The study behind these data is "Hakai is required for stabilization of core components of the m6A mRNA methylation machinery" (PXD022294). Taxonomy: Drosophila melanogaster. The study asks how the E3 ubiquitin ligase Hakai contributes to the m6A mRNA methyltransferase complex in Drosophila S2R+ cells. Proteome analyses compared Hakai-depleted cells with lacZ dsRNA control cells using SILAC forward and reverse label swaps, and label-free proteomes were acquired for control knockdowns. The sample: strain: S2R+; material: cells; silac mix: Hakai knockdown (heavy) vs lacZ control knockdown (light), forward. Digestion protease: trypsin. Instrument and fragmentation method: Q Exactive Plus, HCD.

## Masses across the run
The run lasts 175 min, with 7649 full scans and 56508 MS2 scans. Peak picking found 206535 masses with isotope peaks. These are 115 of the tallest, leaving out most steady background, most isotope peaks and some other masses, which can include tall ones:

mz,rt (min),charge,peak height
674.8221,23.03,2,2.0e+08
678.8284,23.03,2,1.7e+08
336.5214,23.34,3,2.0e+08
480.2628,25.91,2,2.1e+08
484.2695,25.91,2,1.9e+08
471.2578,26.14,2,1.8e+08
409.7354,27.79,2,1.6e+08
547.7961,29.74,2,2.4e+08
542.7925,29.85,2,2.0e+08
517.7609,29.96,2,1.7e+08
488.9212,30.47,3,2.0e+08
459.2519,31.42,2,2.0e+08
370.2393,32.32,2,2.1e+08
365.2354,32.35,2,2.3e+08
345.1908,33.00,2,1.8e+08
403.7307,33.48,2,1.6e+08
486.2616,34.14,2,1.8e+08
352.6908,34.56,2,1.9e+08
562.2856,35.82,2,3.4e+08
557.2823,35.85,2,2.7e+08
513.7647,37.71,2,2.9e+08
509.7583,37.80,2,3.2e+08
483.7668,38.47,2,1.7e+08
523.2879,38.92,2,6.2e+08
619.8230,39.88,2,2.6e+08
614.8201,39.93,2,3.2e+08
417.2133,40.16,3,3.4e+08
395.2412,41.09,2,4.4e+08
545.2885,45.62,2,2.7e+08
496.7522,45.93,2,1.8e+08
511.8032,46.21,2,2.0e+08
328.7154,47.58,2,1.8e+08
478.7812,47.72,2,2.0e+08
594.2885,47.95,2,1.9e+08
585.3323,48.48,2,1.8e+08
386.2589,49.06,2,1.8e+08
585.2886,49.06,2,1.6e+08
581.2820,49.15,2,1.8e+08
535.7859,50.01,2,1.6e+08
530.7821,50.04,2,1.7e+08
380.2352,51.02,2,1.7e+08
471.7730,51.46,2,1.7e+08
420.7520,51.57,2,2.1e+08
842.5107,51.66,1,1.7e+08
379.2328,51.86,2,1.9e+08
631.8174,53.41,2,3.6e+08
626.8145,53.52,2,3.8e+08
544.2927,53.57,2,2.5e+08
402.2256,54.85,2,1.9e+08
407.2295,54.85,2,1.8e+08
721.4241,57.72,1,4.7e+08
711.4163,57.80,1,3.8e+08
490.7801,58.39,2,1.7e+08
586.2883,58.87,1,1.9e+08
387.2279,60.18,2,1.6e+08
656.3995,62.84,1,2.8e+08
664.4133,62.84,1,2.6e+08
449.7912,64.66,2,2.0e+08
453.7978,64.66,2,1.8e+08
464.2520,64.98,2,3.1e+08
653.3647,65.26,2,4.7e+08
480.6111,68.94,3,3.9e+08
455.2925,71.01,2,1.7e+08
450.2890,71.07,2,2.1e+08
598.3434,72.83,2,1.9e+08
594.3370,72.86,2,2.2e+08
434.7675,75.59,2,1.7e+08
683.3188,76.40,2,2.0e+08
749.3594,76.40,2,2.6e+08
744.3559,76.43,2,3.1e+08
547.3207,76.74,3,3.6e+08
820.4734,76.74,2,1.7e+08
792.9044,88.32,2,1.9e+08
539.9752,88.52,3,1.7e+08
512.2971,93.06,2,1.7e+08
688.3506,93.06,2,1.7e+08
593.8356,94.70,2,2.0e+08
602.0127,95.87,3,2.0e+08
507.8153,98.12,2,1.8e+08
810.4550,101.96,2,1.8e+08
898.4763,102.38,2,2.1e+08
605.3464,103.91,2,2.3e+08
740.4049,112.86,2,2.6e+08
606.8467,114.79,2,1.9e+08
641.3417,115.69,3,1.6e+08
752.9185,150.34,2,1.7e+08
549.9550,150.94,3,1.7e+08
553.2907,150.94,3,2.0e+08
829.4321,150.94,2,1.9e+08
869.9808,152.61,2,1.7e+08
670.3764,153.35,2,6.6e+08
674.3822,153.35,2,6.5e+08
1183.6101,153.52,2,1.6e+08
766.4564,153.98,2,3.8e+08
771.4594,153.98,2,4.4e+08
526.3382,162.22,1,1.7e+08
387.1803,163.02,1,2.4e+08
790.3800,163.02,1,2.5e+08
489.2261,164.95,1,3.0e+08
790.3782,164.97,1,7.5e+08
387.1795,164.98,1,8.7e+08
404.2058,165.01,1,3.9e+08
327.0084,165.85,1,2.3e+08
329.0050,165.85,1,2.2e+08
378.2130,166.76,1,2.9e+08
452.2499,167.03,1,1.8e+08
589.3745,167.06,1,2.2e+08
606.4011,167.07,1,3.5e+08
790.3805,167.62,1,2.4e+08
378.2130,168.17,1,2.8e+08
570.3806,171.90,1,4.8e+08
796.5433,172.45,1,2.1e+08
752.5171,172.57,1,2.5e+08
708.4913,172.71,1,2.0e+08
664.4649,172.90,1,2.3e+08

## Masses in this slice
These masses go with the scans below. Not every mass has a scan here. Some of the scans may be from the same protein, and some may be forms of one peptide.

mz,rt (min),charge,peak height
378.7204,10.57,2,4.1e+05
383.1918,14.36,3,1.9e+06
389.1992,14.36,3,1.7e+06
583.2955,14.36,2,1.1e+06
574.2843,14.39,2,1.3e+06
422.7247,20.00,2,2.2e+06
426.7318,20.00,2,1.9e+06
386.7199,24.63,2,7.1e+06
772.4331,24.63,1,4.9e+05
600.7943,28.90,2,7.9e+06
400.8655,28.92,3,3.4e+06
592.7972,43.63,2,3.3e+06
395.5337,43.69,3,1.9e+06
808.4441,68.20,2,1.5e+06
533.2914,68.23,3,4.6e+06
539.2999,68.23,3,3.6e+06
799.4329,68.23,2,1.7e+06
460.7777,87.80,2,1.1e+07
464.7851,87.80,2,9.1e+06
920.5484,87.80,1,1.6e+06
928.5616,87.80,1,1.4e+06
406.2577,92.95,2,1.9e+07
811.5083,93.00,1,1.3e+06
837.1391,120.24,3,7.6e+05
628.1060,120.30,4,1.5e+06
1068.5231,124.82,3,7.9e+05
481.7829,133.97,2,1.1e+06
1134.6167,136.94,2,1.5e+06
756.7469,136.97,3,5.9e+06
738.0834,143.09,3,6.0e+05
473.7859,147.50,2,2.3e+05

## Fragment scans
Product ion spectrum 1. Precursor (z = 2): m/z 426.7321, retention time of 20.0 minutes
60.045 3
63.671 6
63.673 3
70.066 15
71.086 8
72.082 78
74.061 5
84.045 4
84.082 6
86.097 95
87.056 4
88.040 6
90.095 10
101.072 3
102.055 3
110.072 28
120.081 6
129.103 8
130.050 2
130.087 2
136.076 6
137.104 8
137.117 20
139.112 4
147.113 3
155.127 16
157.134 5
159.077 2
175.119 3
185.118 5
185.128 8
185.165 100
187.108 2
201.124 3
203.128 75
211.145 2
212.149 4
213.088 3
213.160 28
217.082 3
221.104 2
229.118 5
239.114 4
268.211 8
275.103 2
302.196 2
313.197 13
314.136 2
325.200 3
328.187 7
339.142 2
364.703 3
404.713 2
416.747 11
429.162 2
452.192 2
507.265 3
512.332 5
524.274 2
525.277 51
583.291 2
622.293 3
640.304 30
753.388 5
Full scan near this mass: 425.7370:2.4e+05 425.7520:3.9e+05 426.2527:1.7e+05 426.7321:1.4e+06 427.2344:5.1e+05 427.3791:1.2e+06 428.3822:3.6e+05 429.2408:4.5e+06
Match: VIDPDTGK[Label:13C(6)15N(2)] - very high
Fragment matches: imm. P at 70.07; imm. V at 72.08; imm. T at 74.06; imm. L/I at 86.10; imm. D at 88.04; y1-H2O at 137.12; y1 at 155.13; int TG at 159.08; a2 at 185.17; int ID-CO at 201.12; y2 at 212.15; int DP at 213.09; b2 at 213.16; int DT at 217.08; int ID at 229.12; y3 at 313.20; int PDT at 314.14; b3 at 328.19; int DPDT at 429.16; y5-H2O at 507.27; y5 at 525.28; y6-H2O at 622.29; y6 at 640.30; y7 at 753.39

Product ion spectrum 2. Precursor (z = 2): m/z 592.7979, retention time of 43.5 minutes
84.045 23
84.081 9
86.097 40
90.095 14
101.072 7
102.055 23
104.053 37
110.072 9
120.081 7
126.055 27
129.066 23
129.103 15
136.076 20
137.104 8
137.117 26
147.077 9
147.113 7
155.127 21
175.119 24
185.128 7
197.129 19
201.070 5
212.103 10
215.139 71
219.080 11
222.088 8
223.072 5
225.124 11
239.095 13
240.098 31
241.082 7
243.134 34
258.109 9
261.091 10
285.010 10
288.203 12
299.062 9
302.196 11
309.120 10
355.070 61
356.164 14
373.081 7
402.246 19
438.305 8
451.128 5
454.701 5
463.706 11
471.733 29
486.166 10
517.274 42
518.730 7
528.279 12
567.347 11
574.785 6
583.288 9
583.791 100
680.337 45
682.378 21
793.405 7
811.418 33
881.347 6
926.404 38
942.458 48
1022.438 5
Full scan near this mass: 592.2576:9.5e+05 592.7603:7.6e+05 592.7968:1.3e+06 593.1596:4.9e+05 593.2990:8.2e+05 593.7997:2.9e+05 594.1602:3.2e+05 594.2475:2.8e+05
Match: ELMEDEK[Label:13C(6)15N(2)]FK[Label:13C(6)15N(2)] - very high
Fragment matches: imm. E-H2O at 84.05; imm. L/I at 86.10; a1 at 102.06; imm. M at 104.05; imm. F at 120.08; y1-H2O at 137.12; y1 at 155.13; a2 at 215.14; b2-H2O at 225.12; b2 at 243.13; int ME at 261.09; y2 at 302.20; b3-H2O at 356.16; y3 at 438.31; y7^2 at 471.73; y8^2 at 528.28; y4 at 567.35; precursor-H2O^2 at 583.79; y5 at 682.38; y6-H2O at 793.41; y6 at 811.42; y7 at 942.46

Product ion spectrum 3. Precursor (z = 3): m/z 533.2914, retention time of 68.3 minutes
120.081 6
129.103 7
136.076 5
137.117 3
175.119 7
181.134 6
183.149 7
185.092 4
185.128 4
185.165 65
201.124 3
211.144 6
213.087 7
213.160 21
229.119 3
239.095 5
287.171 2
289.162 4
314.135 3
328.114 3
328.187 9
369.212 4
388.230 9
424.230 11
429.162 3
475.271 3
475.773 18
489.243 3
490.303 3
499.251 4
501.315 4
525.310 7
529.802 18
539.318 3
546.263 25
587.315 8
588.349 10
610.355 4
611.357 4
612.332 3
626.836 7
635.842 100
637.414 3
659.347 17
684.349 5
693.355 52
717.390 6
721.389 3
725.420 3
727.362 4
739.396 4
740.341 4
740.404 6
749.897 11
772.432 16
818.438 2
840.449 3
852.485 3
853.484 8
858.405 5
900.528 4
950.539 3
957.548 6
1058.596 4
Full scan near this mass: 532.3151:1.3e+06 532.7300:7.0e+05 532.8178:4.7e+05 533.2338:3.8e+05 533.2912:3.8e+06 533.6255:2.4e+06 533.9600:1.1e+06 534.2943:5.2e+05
Compared with scan 1, the neutral mass is about 745.40 Da heavier. The peaks in common include that scan's b2 and b3. Moved by the same mass: scan 1's y1 to 900.53 (y8 here), y2 to 957.55 (y9 here), y3 to 1058.60 (y10 here).
Match: VIDPDTGKLLGANER - very high
Fragment matches: y1 at 175.12; int DP-CO at 185.09; a2 at 185.17; int ID-CO at 201.12; int DP at 213.09; b2 at 213.16; int ID at 229.12; int TGK at 287.17; int PDT at 314.14; int DPD at 328.11; b3 at 328.19; y12^3 at 424.23; int DPDT at 429.16; y4 at 489.24; int PDTGK at 499.25; y10^2 at 529.80; y5 at 546.26; y11^2 at 587.32; int PDTGKL at 612.33; y12-H2O^2 at 626.84; y12^2 at 635.84; y6 at 659.35; y13-H2O^2 at 684.35; y13^2 at 693.36; y14^2 at 749.90; y7 at 772.43; y8 at 900.53; y9 at 957.55; y10 at 1058.60

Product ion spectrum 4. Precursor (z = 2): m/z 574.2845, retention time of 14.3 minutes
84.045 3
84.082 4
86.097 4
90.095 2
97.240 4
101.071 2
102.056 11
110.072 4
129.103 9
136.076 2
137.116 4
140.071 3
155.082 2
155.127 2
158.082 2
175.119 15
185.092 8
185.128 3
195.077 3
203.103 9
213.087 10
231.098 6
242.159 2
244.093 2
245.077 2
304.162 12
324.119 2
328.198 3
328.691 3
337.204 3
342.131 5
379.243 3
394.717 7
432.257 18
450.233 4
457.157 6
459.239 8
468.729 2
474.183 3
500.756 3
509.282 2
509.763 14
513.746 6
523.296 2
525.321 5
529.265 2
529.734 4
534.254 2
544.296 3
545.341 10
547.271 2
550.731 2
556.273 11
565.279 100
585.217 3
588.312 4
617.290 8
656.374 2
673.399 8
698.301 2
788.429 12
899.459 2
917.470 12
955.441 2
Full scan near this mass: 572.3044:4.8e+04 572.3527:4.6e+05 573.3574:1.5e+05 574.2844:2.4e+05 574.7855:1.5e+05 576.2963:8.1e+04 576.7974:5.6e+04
Match: ETEDQIKER - very high
Fragment matches: imm. E-H2O at 84.05; imm. K-NH3 at 84.08; imm. L/I at 86.10; imm. Q at 101.07; a1 at 102.06; y1 at 175.12; a2 at 203.10; b2-H2O at 213.09; b2 at 231.10; int DQ at 244.09; int ED at 245.08; y2 at 304.16; y5-H2O^2 at 328.20; y5-NH3^2 at 328.69; y5^2 at 337.20; b3-H2O at 342.13; y6^2 at 394.72; y3 at 432.26; y7-H2O^2 at 450.23; b4-H2O at 457.16; y7^2 at 459.24; int TEDQ at 474.18; y8-H2O^2 at 500.76; y8^2 at 509.76; y4 at 545.34; precursor-H2O^2 at 565.28; b5-H2O at 585.22; y5-NH3 at 656.37; y5 at 673.40; b6-H2O at 698.30; y6 at 788.43; y7-H2O at 899.46; y7 at 917.47; b8-H2O at 955.44

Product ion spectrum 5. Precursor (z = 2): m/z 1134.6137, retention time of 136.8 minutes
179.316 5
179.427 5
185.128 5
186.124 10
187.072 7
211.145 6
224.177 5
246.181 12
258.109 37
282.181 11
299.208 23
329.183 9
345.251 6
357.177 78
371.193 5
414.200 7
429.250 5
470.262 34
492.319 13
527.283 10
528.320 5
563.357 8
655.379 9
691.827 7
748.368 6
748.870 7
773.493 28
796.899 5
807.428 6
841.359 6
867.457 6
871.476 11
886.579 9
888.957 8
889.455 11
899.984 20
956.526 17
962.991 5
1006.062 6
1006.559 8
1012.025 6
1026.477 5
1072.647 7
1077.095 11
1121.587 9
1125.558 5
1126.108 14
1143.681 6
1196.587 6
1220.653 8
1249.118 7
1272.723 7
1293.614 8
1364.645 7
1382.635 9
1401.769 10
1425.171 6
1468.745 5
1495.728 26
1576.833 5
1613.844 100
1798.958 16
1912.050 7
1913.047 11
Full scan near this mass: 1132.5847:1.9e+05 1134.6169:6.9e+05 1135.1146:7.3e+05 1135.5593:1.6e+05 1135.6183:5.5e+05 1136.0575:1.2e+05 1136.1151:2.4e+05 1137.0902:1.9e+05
Match: DAAVIGKPDEEAGELPLAFVVK - very high
Fragment matches: int LA at 185.13; int GK at 186.12; b2 at 187.07; int LP at 211.15; y2 at 246.18; b3 at 258.11; int PLA at 282.18; int IGK at 299.21; a4 at 329.18; y3 at 345.25; b4 at 357.18; int AGEL at 371.19; int PLAF at 429.25; b5 at 470.26; y4 at 492.32; b6 at 527.28; int PLAFV at 528.32; y5 at 563.36; b7 at 655.38; b14^2 at 691.83; b15^2 at 748.37; b15^2 13C at 748.87; y7 at 773.49; b16^2 at 796.90; y15^2 at 807.43; b9 at 867.46; y16^2 at 871.48; y8 at 886.58; b18^2 at 888.96; b18^2 13C at 889.46; y17^2 at 899.98; y18^2 at 956.53; y19^2 at 1006.06; y19^2 13C at 1006.56; b20^2 at 1012.03; y10 at 1072.65; y21^2 at 1077.10; precursor-NH3^2 at 1126.11; y11 at 1143.68; b12 at 1196.59; y12 at 1272.72; b14-H2O at 1364.65; b14 at 1382.64; y13 at 1401.77; b15 at 1495.73; y15 at 1613.84; y17 at 1798.96; y18 at 1912.05; y18 13C at 1913.05

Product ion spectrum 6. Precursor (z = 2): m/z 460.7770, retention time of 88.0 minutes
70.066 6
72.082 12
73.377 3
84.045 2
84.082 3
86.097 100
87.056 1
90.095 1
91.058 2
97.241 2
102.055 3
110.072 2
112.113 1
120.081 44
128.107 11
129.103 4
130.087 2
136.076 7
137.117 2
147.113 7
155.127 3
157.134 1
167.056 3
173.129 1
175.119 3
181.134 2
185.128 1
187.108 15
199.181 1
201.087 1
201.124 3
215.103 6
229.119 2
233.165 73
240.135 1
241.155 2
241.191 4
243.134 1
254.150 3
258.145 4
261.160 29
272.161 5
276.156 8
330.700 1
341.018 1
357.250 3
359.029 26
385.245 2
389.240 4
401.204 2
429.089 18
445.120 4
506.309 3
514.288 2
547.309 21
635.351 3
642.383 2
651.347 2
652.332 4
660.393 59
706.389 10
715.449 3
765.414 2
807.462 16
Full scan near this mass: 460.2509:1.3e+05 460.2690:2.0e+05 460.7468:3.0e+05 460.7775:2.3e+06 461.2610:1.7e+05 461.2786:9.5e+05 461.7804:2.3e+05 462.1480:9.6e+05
Match: LFLSAIEK - very high
Fragment matches: imm. E-H2O at 84.05; imm. K-NH3 at 84.08; imm. L/I at 86.10; imm. E at 102.06; imm. F at 120.08; y1-H2O at 129.10; y1-NH3 at 130.09; y1 at 147.11; int AI-CO at 157.13; int LS-CO at 173.13; int AI at 185.13; int LS at 201.12; a2 at 233.17; int IE at 243.13; int LSA-H2O at 254.15; y2-H2O at 258.15; b2 at 261.16; int LSA at 272.16; y2 at 276.16; y6^2 at 330.70; int LSAI at 385.25; y3 at 389.24; int SAIE at 401.20; y5 at 547.31; y6-H2O at 642.38; y6 at 660.39; y7 at 807.46

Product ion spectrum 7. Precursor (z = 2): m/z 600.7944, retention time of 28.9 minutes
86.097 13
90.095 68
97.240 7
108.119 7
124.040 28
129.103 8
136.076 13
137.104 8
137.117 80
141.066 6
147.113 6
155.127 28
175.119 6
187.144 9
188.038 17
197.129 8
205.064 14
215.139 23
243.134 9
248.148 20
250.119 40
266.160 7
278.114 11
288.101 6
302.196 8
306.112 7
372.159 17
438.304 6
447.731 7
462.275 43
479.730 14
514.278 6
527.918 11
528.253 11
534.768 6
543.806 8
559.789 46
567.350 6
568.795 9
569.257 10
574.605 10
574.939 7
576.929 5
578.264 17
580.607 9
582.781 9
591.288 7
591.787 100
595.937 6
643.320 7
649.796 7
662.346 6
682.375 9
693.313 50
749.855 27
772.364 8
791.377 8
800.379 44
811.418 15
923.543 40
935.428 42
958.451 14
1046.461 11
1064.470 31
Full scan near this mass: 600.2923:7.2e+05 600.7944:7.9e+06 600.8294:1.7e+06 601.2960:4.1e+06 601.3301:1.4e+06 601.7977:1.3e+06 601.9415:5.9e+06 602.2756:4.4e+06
Against scan 2, the neutral mass is about 15.99 Da heavier. Recurring here: scan 2's b2, y1, y2, y3, y4, y5 and y6. Moved by the same mass, divided by the ion's charge: that scan's y7 to 958.45, y7^2 to 479.73.
Match: ELM[Oxidation]EDEK[Label:13C(6)15N(2)]FK[Label:13C(6)15N(2)] - high
Fragment matches: imm. L/I at 86.10; y1-H2O at 137.12; y1 at 155.13; a2 at 215.14; b2 at 243.13; y2 at 302.20; b3-H2O at 372.16; y3 at 438.30; y7-CH4SO^2 at 447.73; y7^2 at 479.73; int DEK[Label:13C(6)15N(2)]F at 528.25; y4 at 567.35; precursor-CH4SO^2 at 568.80; precursor-H2O^2 at 591.79; y5 at 682.38; y6 at 811.42; y7 at 958.45; b8 at 1046.46

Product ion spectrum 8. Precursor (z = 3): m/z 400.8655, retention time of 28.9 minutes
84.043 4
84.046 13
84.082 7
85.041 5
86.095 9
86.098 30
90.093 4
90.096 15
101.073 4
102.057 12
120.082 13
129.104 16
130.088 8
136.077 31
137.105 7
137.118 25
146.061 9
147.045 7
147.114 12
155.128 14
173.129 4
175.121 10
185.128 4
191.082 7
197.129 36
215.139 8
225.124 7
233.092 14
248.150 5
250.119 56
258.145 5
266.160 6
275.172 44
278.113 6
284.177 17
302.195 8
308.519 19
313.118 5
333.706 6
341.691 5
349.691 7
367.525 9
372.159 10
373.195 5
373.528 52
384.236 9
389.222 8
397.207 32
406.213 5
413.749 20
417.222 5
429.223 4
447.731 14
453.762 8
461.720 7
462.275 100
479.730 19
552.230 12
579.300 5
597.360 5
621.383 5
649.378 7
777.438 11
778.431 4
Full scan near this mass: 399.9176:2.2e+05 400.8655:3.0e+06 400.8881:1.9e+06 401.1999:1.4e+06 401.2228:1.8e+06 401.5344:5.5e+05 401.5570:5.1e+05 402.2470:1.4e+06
The same neutral mass as scan 7, in a different charge state and at about the same time. Recurring here: scan 7's y1, y2 and y7^2.
Match: ELM[Oxidation]EDEK[Label:13C(6)15N(2)]FK[Label:13C(6)15N(2)] - very high
Fragment matches: imm. E-H2O at 84.04; imm. L/I at 86.10; a1 at 102.06; imm. F at 120.08; y1-H2O at 137.12; y1 at 155.13; a2 at 215.14; b2-H2O at 225.12; y4-H2O^2 at 275.17; y4^2 at 284.18; y2 at 302.20; y5^2 at 341.69; b3-H2O at 372.16; y6-H2O^2 at 397.21; y6^2 at 406.21; y7-CH4SO^2 at 447.73; y7^2 at 479.73

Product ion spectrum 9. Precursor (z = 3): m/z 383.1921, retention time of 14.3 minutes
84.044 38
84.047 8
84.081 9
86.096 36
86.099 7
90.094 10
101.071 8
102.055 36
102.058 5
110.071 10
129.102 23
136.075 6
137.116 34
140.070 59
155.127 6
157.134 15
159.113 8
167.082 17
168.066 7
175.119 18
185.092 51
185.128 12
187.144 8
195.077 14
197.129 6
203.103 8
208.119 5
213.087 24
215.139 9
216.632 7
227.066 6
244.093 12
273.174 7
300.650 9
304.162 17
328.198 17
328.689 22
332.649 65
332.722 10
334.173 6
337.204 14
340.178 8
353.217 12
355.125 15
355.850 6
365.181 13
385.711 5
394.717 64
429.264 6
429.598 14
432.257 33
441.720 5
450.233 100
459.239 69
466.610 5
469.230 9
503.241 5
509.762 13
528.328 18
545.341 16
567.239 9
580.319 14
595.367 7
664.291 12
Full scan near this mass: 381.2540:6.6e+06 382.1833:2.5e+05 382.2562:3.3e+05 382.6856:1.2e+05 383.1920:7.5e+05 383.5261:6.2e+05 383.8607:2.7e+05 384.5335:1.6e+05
Same neutral mass as scan 4, at another charge and at about the same time. Shared peaks include scan 4's y1, y2, y3, y4, y5^2, y6^2, y7^2 and y8^2.
Match: ETEDQIKER - very high
Fragment matches: imm. E-H2O at 84.04; imm. K-NH3 at 84.08; imm. L/I at 86.10; imm. Q at 101.07; a1 at 102.06; y1 at 175.12; a2 at 203.10; y3-NH3^2 at 208.12; b2-H2O at 213.09; y3^2 at 216.63; int DQ at 244.09; y4^2 at 273.17; y2 at 304.16; y5-H2O^2 at 328.20; y5-NH3^2 at 328.69; y5^2 at 337.20; y8^3 at 340.18; y6-H2O^2 at 385.71; y6^2 at 394.72; y3 at 432.26; y7-H2O^2 at 450.23; y7^2 at 459.24; y8^2 at 509.76; y4 at 545.34

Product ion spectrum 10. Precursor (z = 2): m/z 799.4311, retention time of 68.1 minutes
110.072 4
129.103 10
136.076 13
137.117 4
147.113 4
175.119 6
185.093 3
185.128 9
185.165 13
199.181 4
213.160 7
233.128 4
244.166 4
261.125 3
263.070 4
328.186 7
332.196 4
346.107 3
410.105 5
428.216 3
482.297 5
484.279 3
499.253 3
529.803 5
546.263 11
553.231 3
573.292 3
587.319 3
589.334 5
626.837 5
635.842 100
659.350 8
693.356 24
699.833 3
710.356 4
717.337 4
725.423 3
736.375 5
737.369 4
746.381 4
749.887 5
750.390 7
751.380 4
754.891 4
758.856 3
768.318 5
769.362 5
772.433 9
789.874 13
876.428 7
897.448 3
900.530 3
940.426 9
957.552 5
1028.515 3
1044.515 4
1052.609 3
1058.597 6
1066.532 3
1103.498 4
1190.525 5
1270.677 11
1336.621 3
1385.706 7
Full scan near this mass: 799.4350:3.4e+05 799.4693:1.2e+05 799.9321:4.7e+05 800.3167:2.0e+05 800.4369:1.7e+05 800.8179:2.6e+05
The same neutral mass as scan 3, in a different charge state and at about the same time. The peaks in common include that scan's y7, y8, y9, y10, y10^2, y11^2, y12^2 and y13^2.
Match: VIDPDTGKLLGANER - very high
Fragment matches: y1 at 175.12; a2 at 185.17; b2 at 213.16; b3 at 328.19; int PDTGK at 499.25; y10^2 at 529.80; y5 at 546.26; y11^2 at 587.32; y12-H2O^2 at 626.84; y12^2 at 635.84; y6 at 659.35; y13^2 at 693.36; y7 at 772.43; y8 at 900.53; y9 at 957.55; b10 at 1052.61; y10 at 1058.60; y12 at 1270.68; y13 at 1385.71

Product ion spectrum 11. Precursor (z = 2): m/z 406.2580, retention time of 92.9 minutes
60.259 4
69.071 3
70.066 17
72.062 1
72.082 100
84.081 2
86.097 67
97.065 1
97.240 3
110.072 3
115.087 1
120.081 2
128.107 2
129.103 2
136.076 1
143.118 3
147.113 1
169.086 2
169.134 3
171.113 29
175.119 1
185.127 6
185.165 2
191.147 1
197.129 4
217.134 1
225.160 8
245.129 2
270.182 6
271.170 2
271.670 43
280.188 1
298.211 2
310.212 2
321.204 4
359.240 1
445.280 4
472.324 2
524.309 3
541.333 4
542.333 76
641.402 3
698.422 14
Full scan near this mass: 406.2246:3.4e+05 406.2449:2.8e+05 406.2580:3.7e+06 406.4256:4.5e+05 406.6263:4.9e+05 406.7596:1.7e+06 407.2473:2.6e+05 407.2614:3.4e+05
Match: IGVPFIR[Label:13C(6)15N(4)] - very high
Fragment matches: imm. P at 70.07; imm. V at 72.08; imm. L/I at 86.10; imm. F at 120.08; a2 at 143.12; int VP-CO at 169.13; b2 at 171.11; y1 at 185.13; int VP at 197.13; int PF-CO at 217.13; int PF at 245.13; b3 at 270.18; y4^2 at 271.67; y2 at 298.21; y5^2 at 321.20; y3 at 445.28; y4 at 542.33; y5 at 641.40; y6 at 698.42

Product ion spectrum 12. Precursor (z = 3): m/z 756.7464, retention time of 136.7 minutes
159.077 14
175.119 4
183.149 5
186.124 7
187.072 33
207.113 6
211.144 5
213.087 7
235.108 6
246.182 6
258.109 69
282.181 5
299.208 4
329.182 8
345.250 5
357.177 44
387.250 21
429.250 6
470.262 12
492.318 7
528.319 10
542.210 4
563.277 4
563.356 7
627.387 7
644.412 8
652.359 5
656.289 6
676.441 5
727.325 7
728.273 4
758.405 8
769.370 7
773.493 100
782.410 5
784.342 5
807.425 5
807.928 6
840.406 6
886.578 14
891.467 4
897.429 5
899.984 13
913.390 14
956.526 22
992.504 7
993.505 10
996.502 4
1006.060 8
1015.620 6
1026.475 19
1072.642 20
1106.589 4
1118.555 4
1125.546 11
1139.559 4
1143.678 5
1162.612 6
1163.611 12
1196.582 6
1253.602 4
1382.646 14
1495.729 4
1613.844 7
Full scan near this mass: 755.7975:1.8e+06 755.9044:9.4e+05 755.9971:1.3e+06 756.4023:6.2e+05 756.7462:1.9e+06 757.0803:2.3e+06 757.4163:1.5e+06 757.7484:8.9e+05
The same neutral mass as scan 5, at another charge and at about the same time. Shared peaks include that scan's y8, y10, y11, y15, y15^2, y17^2, y18^2 and y19^2.
Match: DAAVIGKPDEEAGELPLAFVVK - very high
Fragment matches: a2 at 159.08; int LP-CO at 183.15; int GK at 186.12; b2 at 187.07; int LP at 211.14; int PD at 213.09; y2 at 246.18; b3 at 258.11; y5^2 at 282.18; int IGK at 299.21; a4 at 329.18; y3 at 345.25; b4 at 357.18; y7^2 at 387.25; int PLAF at 429.25; b5 at 470.26; y4 at 492.32; int PLAFV at 528.32; int PDEEA at 542.21; b11^2 at 563.28; y5 at 563.36; int PLAFVV at 627.39; y6 at 676.44; y7 at 773.49; y15^2 at 807.43; y15^2 13C at 807.93; y8 at 886.58; y17-NH3^2 at 891.47; y17^2 at 899.98; y18^2 at 956.53; b10 at 996.50; y19^2 at 1006.06; y9 at 1015.62; y10 at 1072.64; b11 at 1125.55; y11 at 1143.68; b12 at 1196.58; b13 at 1253.60; b14 at 1382.65; b15 at 1495.73; y15 at 1613.84

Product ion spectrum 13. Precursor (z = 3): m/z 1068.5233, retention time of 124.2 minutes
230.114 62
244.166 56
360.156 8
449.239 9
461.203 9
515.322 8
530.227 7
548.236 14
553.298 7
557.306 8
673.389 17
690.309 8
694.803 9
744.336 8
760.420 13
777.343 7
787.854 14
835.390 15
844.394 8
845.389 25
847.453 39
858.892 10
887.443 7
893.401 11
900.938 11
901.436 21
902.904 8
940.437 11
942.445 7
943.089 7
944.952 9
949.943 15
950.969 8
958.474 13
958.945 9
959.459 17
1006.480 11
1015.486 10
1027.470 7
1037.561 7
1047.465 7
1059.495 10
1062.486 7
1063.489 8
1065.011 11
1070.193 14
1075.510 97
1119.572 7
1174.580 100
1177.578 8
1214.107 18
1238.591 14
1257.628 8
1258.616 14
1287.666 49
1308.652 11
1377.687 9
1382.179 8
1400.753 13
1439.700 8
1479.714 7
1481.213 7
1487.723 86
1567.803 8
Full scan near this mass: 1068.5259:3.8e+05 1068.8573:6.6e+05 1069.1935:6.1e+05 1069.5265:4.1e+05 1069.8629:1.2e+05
Match: TQPDFTSPAANKDEDVSLIVC[Nethylmaleimide]SSGTTGLPK - high
Fragment matches: b2 at 230.11; y2 at 244.17; int PDF at 360.16; int PDFT at 461.20; y5 at 515.32; int PDFTS at 548.24; y7 at 673.39; b6 at 690.31; y8 at 760.42; b7 at 777.34; y9 at 847.45; b16^2 at 858.89; b17-H2O^2 at 893.40; b18-H2O^2 at 949.94; b18^2 at 958.95; b19-H2O^2 at 1006.48; b19^2 at 1015.49; y10 at 1075.51; y11 at 1174.58; y23^2 at 1214.11; y24^2 at 1257.63; b12 at 1258.62; y12 at 1287.67; y13 at 1400.75; y28^2 at 1487.72

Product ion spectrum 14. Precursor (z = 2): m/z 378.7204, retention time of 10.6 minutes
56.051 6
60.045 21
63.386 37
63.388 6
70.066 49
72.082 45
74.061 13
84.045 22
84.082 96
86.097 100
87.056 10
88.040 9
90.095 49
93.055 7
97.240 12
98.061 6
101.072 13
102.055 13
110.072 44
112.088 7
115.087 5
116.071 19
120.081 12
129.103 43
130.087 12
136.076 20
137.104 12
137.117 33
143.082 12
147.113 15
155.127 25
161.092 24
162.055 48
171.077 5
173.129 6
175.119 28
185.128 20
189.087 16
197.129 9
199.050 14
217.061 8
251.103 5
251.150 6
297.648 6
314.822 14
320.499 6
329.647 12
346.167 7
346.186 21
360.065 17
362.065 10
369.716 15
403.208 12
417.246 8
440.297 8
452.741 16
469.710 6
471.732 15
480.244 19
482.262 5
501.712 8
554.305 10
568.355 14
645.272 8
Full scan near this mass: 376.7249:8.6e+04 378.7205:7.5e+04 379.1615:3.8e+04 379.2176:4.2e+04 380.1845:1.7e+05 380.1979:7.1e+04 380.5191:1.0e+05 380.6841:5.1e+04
Match: STQTAIK[Label:13C(6)15N(2)] - very low
Fragment matches: a1 at 60.05; imm. T at 74.06; imm. Q-NH3 at 84.05; imm. L/I at 86.10; imm. Q at 101.07; y1-H2O at 137.12; y1 at 155.13; a2 at 161.09; b2-H2O at 171.08; b2 at 189.09; precursor-H2O^2 at 369.72; y4 at 440.30; y5 at 568.36

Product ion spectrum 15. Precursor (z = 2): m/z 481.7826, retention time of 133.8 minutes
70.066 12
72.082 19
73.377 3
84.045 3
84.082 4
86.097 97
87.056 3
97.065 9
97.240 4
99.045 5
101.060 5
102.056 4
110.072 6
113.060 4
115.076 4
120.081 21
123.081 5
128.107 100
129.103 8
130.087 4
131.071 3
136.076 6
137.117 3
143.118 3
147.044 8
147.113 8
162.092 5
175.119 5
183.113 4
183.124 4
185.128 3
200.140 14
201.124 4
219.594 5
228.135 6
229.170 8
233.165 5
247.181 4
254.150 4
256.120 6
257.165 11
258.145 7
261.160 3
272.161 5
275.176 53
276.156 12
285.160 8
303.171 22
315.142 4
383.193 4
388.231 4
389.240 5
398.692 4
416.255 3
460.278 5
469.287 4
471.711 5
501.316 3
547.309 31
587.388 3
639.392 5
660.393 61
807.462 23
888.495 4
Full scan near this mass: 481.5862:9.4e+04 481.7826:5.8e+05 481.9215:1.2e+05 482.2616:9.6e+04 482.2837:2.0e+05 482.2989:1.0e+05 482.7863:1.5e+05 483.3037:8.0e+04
Compared with scan 6, the neutral mass is about 42.01 Da heavier. Recurring here: that scan's y1, y2, y3, y5, y6 and y7. Moved by the same mass: scan 6's b2 to 303.17.
Match: [Acetyl]-LFLSAIEK - high
Fragment matches: imm. E-H2O at 84.05; imm. K-NH3 at 84.08; imm. L/I at 86.10; imm. E at 102.06; imm. F at 120.08; a1 at 128.11; y1-H2O at 129.10; y1-NH3 at 130.09; y1 at 147.11; int LS-H2O at 183.11; int AI at 185.13; int LS at 201.12; int FL-CO at 233.17; int LSA-H2O at 254.15; y2-H2O at 258.15; int FL at 261.16; int LSA at 272.16; a2 at 275.18; y2 at 276.16; b2-H2O at 285.16; b2 at 303.17; y3 at 389.24; b3 at 416.26; y4 at 460.28; y5 at 547.31; y6 at 660.39; y7 at 807.46

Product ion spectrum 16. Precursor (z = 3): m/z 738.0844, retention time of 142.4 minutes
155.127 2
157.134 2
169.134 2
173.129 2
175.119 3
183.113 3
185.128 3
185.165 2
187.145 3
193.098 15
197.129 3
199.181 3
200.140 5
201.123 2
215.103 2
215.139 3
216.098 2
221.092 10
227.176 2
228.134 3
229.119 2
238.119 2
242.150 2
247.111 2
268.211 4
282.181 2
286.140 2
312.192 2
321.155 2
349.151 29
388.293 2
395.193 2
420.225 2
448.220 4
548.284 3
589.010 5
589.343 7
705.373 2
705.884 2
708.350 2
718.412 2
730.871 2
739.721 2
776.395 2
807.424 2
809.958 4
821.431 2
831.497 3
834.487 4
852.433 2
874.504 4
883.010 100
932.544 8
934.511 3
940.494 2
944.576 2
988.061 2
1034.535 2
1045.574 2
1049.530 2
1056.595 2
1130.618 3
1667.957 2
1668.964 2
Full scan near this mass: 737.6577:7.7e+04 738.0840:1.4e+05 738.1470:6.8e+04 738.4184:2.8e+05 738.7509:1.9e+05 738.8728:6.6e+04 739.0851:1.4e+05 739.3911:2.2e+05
Match: GYQVPPAEIEALLLTNDKIK - high
Fragment matches: int AL-CO at 157.13; int VP-CO at 169.13; int AL at 185.13; int LT-CO at 187.15; a2 at 193.10; int VP at 197.13; int LL-CO at 199.18; int QV-CO at 200.14; int LT at 215.14; int TN at 216.10; b2 at 221.09; int LL at 227.18; int QV at 228.13; a3 at 321.16; b3 at 349.15; y3 at 388.29; int PPAE at 395.19; a4 at 420.23; b4 at 448.22; y6 at 718.41; y7 at 831.50; y15^2 at 834.49; y16-NH3^2 at 874.50; y16^2 at 883.01; y17^2 at 932.54; y8 at 944.58; y18-NH3^2 at 988.06; y15 at 1667.96; y15 13C at 1668.96

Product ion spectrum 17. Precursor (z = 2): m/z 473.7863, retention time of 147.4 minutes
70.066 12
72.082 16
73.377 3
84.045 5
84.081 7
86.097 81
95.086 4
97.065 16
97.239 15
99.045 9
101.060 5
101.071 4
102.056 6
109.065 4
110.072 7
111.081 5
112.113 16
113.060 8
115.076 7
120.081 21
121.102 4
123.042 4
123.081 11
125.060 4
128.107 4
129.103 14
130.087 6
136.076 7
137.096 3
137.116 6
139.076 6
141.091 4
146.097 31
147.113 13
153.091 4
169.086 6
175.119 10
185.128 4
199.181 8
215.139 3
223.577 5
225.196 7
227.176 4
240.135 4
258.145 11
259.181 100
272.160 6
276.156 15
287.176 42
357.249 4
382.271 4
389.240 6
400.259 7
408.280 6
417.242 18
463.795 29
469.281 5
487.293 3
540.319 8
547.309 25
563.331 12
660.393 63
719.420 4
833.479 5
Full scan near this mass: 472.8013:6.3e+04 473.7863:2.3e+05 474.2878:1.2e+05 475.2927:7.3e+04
Match: unassigned

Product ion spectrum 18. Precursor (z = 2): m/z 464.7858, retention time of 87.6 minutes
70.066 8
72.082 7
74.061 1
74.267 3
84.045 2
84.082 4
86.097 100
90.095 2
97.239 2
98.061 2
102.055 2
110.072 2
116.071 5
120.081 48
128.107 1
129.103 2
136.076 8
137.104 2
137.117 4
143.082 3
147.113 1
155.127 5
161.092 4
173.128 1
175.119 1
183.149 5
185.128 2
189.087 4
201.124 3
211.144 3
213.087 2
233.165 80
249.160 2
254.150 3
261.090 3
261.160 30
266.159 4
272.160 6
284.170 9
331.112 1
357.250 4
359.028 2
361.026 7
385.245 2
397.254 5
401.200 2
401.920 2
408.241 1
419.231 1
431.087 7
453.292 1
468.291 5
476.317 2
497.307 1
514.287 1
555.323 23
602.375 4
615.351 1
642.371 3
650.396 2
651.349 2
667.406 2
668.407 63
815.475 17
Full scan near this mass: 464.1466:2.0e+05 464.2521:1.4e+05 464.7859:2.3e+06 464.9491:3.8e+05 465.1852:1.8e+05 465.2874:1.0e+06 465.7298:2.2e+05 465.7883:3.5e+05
Relative to scan 6, this peptide measures about 8.02 Da heavier. Shared peaks include scan 6's b2. Moved by the same mass: that scan's y1 to 155.13, y2 to 284.17, y3 to 397.25, y5 to 555.32, y6 to 668.41.
Match: LFLSAIEK[Label:13C(6)15N(2)] - very high
Fragment matches: imm. E-H2O at 84.05; imm. L/I at 86.10; imm. E at 102.06; imm. F at 120.08; y1-H2O at 137.12; y1 at 155.13; int LS-CO at 173.13; int AI at 185.13; int LS at 201.12; a2 at 233.17; int LSA-H2O at 254.15; b2 at 261.16; y2-H2O at 266.16; int LSA at 272.16; y2 at 284.17; int LSAI at 385.25; y3 at 397.25; y7^2 at 408.24; int FLSA at 419.23; y4 at 468.29; y5 at 555.32; y6-H2O at 650.40; y6 at 668.41; y7 at 815.48

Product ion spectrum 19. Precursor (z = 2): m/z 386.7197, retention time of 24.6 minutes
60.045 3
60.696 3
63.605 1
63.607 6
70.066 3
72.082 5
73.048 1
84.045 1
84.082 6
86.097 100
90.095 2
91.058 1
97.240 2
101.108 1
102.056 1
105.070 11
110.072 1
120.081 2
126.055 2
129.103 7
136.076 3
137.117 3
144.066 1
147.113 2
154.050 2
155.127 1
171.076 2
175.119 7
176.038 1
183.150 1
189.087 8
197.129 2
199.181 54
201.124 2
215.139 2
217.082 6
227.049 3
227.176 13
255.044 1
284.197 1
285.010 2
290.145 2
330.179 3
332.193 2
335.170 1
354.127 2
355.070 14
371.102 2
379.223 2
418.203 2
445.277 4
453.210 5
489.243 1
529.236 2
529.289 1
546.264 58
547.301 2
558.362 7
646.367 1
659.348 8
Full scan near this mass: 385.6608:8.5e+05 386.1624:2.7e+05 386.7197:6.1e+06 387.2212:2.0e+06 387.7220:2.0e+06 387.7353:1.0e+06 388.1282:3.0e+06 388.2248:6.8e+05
Compared with scan 10, this peptide measures about 825.42 Da lighter. Shared peaks include scan 10's y1, y5 and y6.
Match: LLGANER - high
Fragment matches: imm. E-H2O at 84.05; imm. L/I at 86.10; imm. E at 102.06; y1 at 175.12; a2 at 199.18; b2 at 227.18; b3 at 284.20; y6^2 at 330.18; y3 at 418.20; y4 at 489.24; y5-NH3 at 529.24; y5 at 546.26; y6 at 659.35

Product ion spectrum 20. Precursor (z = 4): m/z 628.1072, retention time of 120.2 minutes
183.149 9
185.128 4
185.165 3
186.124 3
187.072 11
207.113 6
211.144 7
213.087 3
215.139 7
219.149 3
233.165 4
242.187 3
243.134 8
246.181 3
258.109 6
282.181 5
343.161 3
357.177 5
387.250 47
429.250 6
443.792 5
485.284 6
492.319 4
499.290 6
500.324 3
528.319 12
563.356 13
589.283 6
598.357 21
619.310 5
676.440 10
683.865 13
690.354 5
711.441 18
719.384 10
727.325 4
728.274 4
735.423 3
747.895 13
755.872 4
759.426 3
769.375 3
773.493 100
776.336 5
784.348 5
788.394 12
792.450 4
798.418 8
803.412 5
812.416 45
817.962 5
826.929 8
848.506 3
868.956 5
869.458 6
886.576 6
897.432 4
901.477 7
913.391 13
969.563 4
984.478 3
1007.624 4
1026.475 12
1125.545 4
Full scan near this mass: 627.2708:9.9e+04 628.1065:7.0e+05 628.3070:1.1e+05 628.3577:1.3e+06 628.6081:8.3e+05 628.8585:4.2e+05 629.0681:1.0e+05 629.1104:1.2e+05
Relative to scan 12, this peptide measures about 241.18 Da heavier. Shared peaks include that scan's y2, y4, y5, y5^2, y6, y7, y7^2 and y8. Shifted by that mass, divided by the ion's charge: scan 12's b3 to 499.29 (b5 here), b4 to 598.36 (b6 here), b5 to 711.44 (b7 here), b11^2 to 683.87 (b13^2 here).
Match: IKDAAVIGKPDEEAGELPLAFVVK - very high
Fragment matches: int LP-CO at 183.15; int LA at 185.13; int GK at 186.12; int DA at 187.07; int LP at 211.14; int PD at 213.09; int EL-CO at 215.14; b2 at 242.19; int EL at 243.13; y2 at 246.18; int DAA at 258.11; y5^2 at 282.18; int DAAV at 357.18; y7^2 at 387.25; int PLAF at 429.25; y8^2 at 443.79; y4 at 492.32; b5 at 499.29; int PLAFV at 528.32; y5 at 563.36; b6 at 598.36; y6 at 676.44; b13^2 at 683.87; b7 at 711.44; b14^2 at 719.38; b15^2 at 747.90; y7 at 773.49; y15-H2O^2 at 798.42; b16-H2O^2 at 803.41; b16^2 at 812.42; b17^2 at 868.96; b17^2 13C at 869.46; y8 at 886.58

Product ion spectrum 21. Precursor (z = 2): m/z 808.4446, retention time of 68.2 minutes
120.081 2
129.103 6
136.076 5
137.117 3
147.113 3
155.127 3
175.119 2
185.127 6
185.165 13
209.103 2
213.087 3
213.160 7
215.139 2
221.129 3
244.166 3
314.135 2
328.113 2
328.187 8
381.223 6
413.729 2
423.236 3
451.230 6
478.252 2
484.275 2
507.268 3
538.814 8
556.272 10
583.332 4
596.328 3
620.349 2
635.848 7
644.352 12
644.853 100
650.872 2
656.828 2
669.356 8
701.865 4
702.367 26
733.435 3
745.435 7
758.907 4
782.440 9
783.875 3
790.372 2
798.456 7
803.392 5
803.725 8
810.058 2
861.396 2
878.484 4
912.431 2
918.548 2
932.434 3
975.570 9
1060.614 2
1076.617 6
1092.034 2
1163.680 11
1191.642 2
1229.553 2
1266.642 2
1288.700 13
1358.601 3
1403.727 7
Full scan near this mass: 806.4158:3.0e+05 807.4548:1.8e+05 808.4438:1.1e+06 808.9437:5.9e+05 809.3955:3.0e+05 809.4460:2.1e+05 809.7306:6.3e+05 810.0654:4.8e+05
Relative to scan 3, the neutral mass is about 18.02 Da heavier. Shared peaks include scan 3's b2 and b3. Shifted by that mass, divided by the ion's charge: that scan's y8 to 918.55, y9 to 975.57, y10 to 1076.62, y10^2 to 538.81, y11^2 to 596.33.
Match: VIDPDTGK[Label:13C(6)15N(2)]LLGANER[Label:13C(6)15N(4)] - very high
Fragment matches: y1 at 185.13; a2 at 185.17; int DP at 213.09; b2 at 213.16; int PDT at 314.14; int DPD at 328.11; b3 at 328.19; int PDTGK[Label:13C(6)15N(2)] at 507.27; y10^2 at 538.81; y5 at 556.27; y11^2 at 596.33; int PDTGK[Label:13C(6)15N(2)]L at 620.35; y12-H2O^2 at 635.85; y12^2 at 644.85; y6 at 669.36; y13^2 at 702.37; y14^2 at 758.91; y7 at 782.44; y8 at 918.55; y9 at 975.57; b10 at 1060.61; y10 at 1076.62; y11 at 1191.64; y12 at 1288.70; y13 at 1403.73

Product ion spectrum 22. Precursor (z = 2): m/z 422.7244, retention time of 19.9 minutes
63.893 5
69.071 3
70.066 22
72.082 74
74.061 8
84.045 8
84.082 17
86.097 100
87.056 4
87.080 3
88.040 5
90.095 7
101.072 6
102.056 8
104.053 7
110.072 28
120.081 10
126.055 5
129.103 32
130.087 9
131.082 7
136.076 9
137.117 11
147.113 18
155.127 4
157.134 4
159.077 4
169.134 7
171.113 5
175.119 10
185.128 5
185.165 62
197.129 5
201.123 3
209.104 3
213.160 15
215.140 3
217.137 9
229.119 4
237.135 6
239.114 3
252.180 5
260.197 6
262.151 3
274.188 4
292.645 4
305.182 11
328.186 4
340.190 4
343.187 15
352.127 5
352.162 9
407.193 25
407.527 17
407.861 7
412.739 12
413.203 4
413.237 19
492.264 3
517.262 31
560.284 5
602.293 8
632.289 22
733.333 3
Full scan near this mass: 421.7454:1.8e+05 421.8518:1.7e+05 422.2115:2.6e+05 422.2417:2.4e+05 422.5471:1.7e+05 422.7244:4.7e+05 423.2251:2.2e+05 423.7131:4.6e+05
Relative to scan 1, the neutral mass is about 8.02 Da lighter. Recurring here: scan 1's b2 and b3. Shifted by that mass: that scan's y1 to 147.11, y3 to 305.18, y5 to 517.26, y6 to 632.29.
Match: VIDPDTGK - high
Fragment matches: imm. P at 70.07; imm. V at 72.08; imm. T at 74.06; imm. K-NH3 at 84.08; imm. L/I at 86.10; imm. D at 88.04; y1-H2O at 129.10; y1-NH3 at 130.09; int TG-CO at 131.08; y1 at 147.11; int TG at 159.08; a2 at 185.17; int ID-CO at 201.12; b2 at 213.16; int ID at 229.12; y3 at 305.18; b3 at 328.19; y5 at 517.26; y6 at 632.29

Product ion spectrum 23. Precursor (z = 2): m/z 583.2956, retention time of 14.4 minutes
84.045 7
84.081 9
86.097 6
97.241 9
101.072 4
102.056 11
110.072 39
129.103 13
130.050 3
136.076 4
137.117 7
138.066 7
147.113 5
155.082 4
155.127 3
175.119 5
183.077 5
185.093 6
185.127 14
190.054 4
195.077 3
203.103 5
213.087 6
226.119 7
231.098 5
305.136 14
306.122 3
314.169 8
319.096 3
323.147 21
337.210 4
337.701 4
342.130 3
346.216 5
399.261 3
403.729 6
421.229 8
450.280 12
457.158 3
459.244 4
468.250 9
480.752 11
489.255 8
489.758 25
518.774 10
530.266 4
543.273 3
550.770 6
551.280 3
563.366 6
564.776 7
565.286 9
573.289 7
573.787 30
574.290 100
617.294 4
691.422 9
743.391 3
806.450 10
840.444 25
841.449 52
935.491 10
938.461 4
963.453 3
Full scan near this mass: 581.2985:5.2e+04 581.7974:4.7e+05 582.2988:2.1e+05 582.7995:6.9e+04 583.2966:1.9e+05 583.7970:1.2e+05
Compared with scan 9, the neutral mass is about 18.02 Da heavier. Moved by the same mass, divided by the ion's charge: that scan's y3 to 450.28, y4 to 563.37, y5^2 to 346.22, y6^2 to 403.73, y7^2 to 468.25.
Match: ETEDQIK[Label:13C(6)15N(2)]ER[Label:13C(6)15N(4)] - very high
Fragment matches: imm. E-H2O at 84.05; imm. L/I at 86.10; imm. Q at 101.07; a1 at 102.06; y1 at 185.13; a2 at 203.10; b2-H2O at 213.09; b2 at 231.10; y2 at 314.17; y5-H2O^2 at 337.21; y5-NH3^2 at 337.70; b3-H2O at 342.13; y5^2 at 346.22; y6^2 at 403.73; y3 at 450.28; b4-H2O at 457.16; y7-H2O^2 at 459.24; y7^2 at 468.25; y8^2 at 518.77; y4 at 563.37; precursor-H2O^2 at 574.29; y5 at 691.42; y6 at 806.45; y7 at 935.49; b8-H2O at 963.45

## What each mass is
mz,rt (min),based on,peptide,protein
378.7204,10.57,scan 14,STQTAIK[Label:13C(6)15N(2)] (only a guess),"Luciferin 4-monooxygenase (Q9VCC6), if the peptide is right"
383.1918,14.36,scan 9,ETEDQIKER,Luciferin 4-monooxygenase (Q9VCC6)
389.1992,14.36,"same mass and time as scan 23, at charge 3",ETEDQIK[Label:13C(6)15N(2)]ER[Label:13C(6)15N(4)],Luciferin 4-monooxygenase (Q9VCC6)
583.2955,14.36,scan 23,ETEDQIK[Label:13C(6)15N(2)]ER[Label:13C(6)15N(4)],Luciferin 4-monooxygenase (Q9VCC6)
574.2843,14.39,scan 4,ETEDQIKER,Luciferin 4-monooxygenase (Q9VCC6)
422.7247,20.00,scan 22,VIDPDTGK,Luciferin 4-monooxygenase (Q9VCC6)
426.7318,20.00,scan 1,VIDPDTGK[Label:13C(6)15N(2)],Luciferin 4-monooxygenase (Q9VCC6)
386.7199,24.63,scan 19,LLGANER,Luciferin 4-monooxygenase (Q9VCC6)
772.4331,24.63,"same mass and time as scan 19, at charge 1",LLGANER,Luciferin 4-monooxygenase (Q9VCC6)
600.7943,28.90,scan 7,ELM[Oxidation]EDEK[Label:13C(6)15N(2)]FK[Label:13C(6)15N(2)],Luciferin 4-monooxygenase (Q9VCC6)
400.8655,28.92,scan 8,ELM[Oxidation]EDEK[Label:13C(6)15N(2)]FK[Label:13C(6)15N(2)],Luciferin 4-monooxygenase (Q9VCC6)
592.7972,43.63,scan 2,ELMEDEK[Label:13C(6)15N(2)]FK[Label:13C(6)15N(2)],Luciferin 4-monooxygenase (Q9VCC6)
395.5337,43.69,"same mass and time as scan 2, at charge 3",ELMEDEK[Label:13C(6)15N(2)]FK[Label:13C(6)15N(2)],Luciferin 4-monooxygenase (Q9VCC6)
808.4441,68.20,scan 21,VIDPDTGK[Label:13C(6)15N(2)]LLGANER[Label:13C(6)15N(4)],Luciferin 4-monooxygenase (Q9VCC6)
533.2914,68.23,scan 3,VIDPDTGKLLGANER,Luciferin 4-monooxygenase (Q9VCC6)
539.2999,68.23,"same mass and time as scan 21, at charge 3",VIDPDTGK[Label:13C(6)15N(2)]LLGANER[Label:13C(6)15N(4)],Luciferin 4-monooxygenase (Q9VCC6)
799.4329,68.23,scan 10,VIDPDTGKLLGANER,Luciferin 4-monooxygenase (Q9VCC6)
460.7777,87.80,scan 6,LFLSAIEK,Luciferin 4-monooxygenase (Q9VCC6)
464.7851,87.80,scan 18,LFLSAIEK[Label:13C(6)15N(2)],Luciferin 4-monooxygenase (Q9VCC6)
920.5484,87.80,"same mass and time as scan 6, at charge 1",LFLSAIEK,Luciferin 4-monooxygenase (Q9VCC6)
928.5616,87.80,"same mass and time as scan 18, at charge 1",LFLSAIEK[Label:13C(6)15N(2)],Luciferin 4-monooxygenase (Q9VCC6)
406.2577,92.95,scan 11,IGVPFIR[Label:13C(6)15N(4)],Luciferin 4-monooxygenase (Q9VCC6)
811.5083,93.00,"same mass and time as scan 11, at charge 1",IGVPFIR[Label:13C(6)15N(4)],Luciferin 4-monooxygenase (Q9VCC6)
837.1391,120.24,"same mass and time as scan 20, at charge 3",IKDAAVIGKPDEEAGELPLAFVVK,Luciferin 4-monooxygenase (Q9VCC6)
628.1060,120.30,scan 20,IKDAAVIGKPDEEAGELPLAFVVK,Luciferin 4-monooxygenase (Q9VCC6)
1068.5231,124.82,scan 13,TQPDFTSPAANKDEDVSLIVC[Nethylmaleimide]SSGTTGLPK,Luciferin 4-monooxygenase (Q9VCC6)
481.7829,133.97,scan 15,[Acetyl]-LFLSAIEK,Luciferin 4-monooxygenase (Q9VCC6)
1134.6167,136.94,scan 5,DAAVIGKPDEEAGELPLAFVVK,Luciferin 4-monooxygenase (Q9VCC6)
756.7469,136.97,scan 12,DAAVIGKPDEEAGELPLAFVVK,Luciferin 4-monooxygenase (Q9VCC6)
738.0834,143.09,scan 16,GYQVPPAEIEALLLTNDKIK,Luciferin 4-monooxygenase (Q9VCC6)
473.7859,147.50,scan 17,no label,-

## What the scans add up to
- Scans 1, 2, 3, 4, 5, 6, 7, 8, 9, 10, 11, 12, 13, 15, 16, 18, 19, 20, 21, 22 and 23: 11 peptides of Luciferin 4-monooxygenase (Dmel\CG6178, Q9VCC6). These scans cover residues 169-207, 271-278, 321-336, 372-386 and 444-485 of its 544 residues. Scan 14 may belong here too.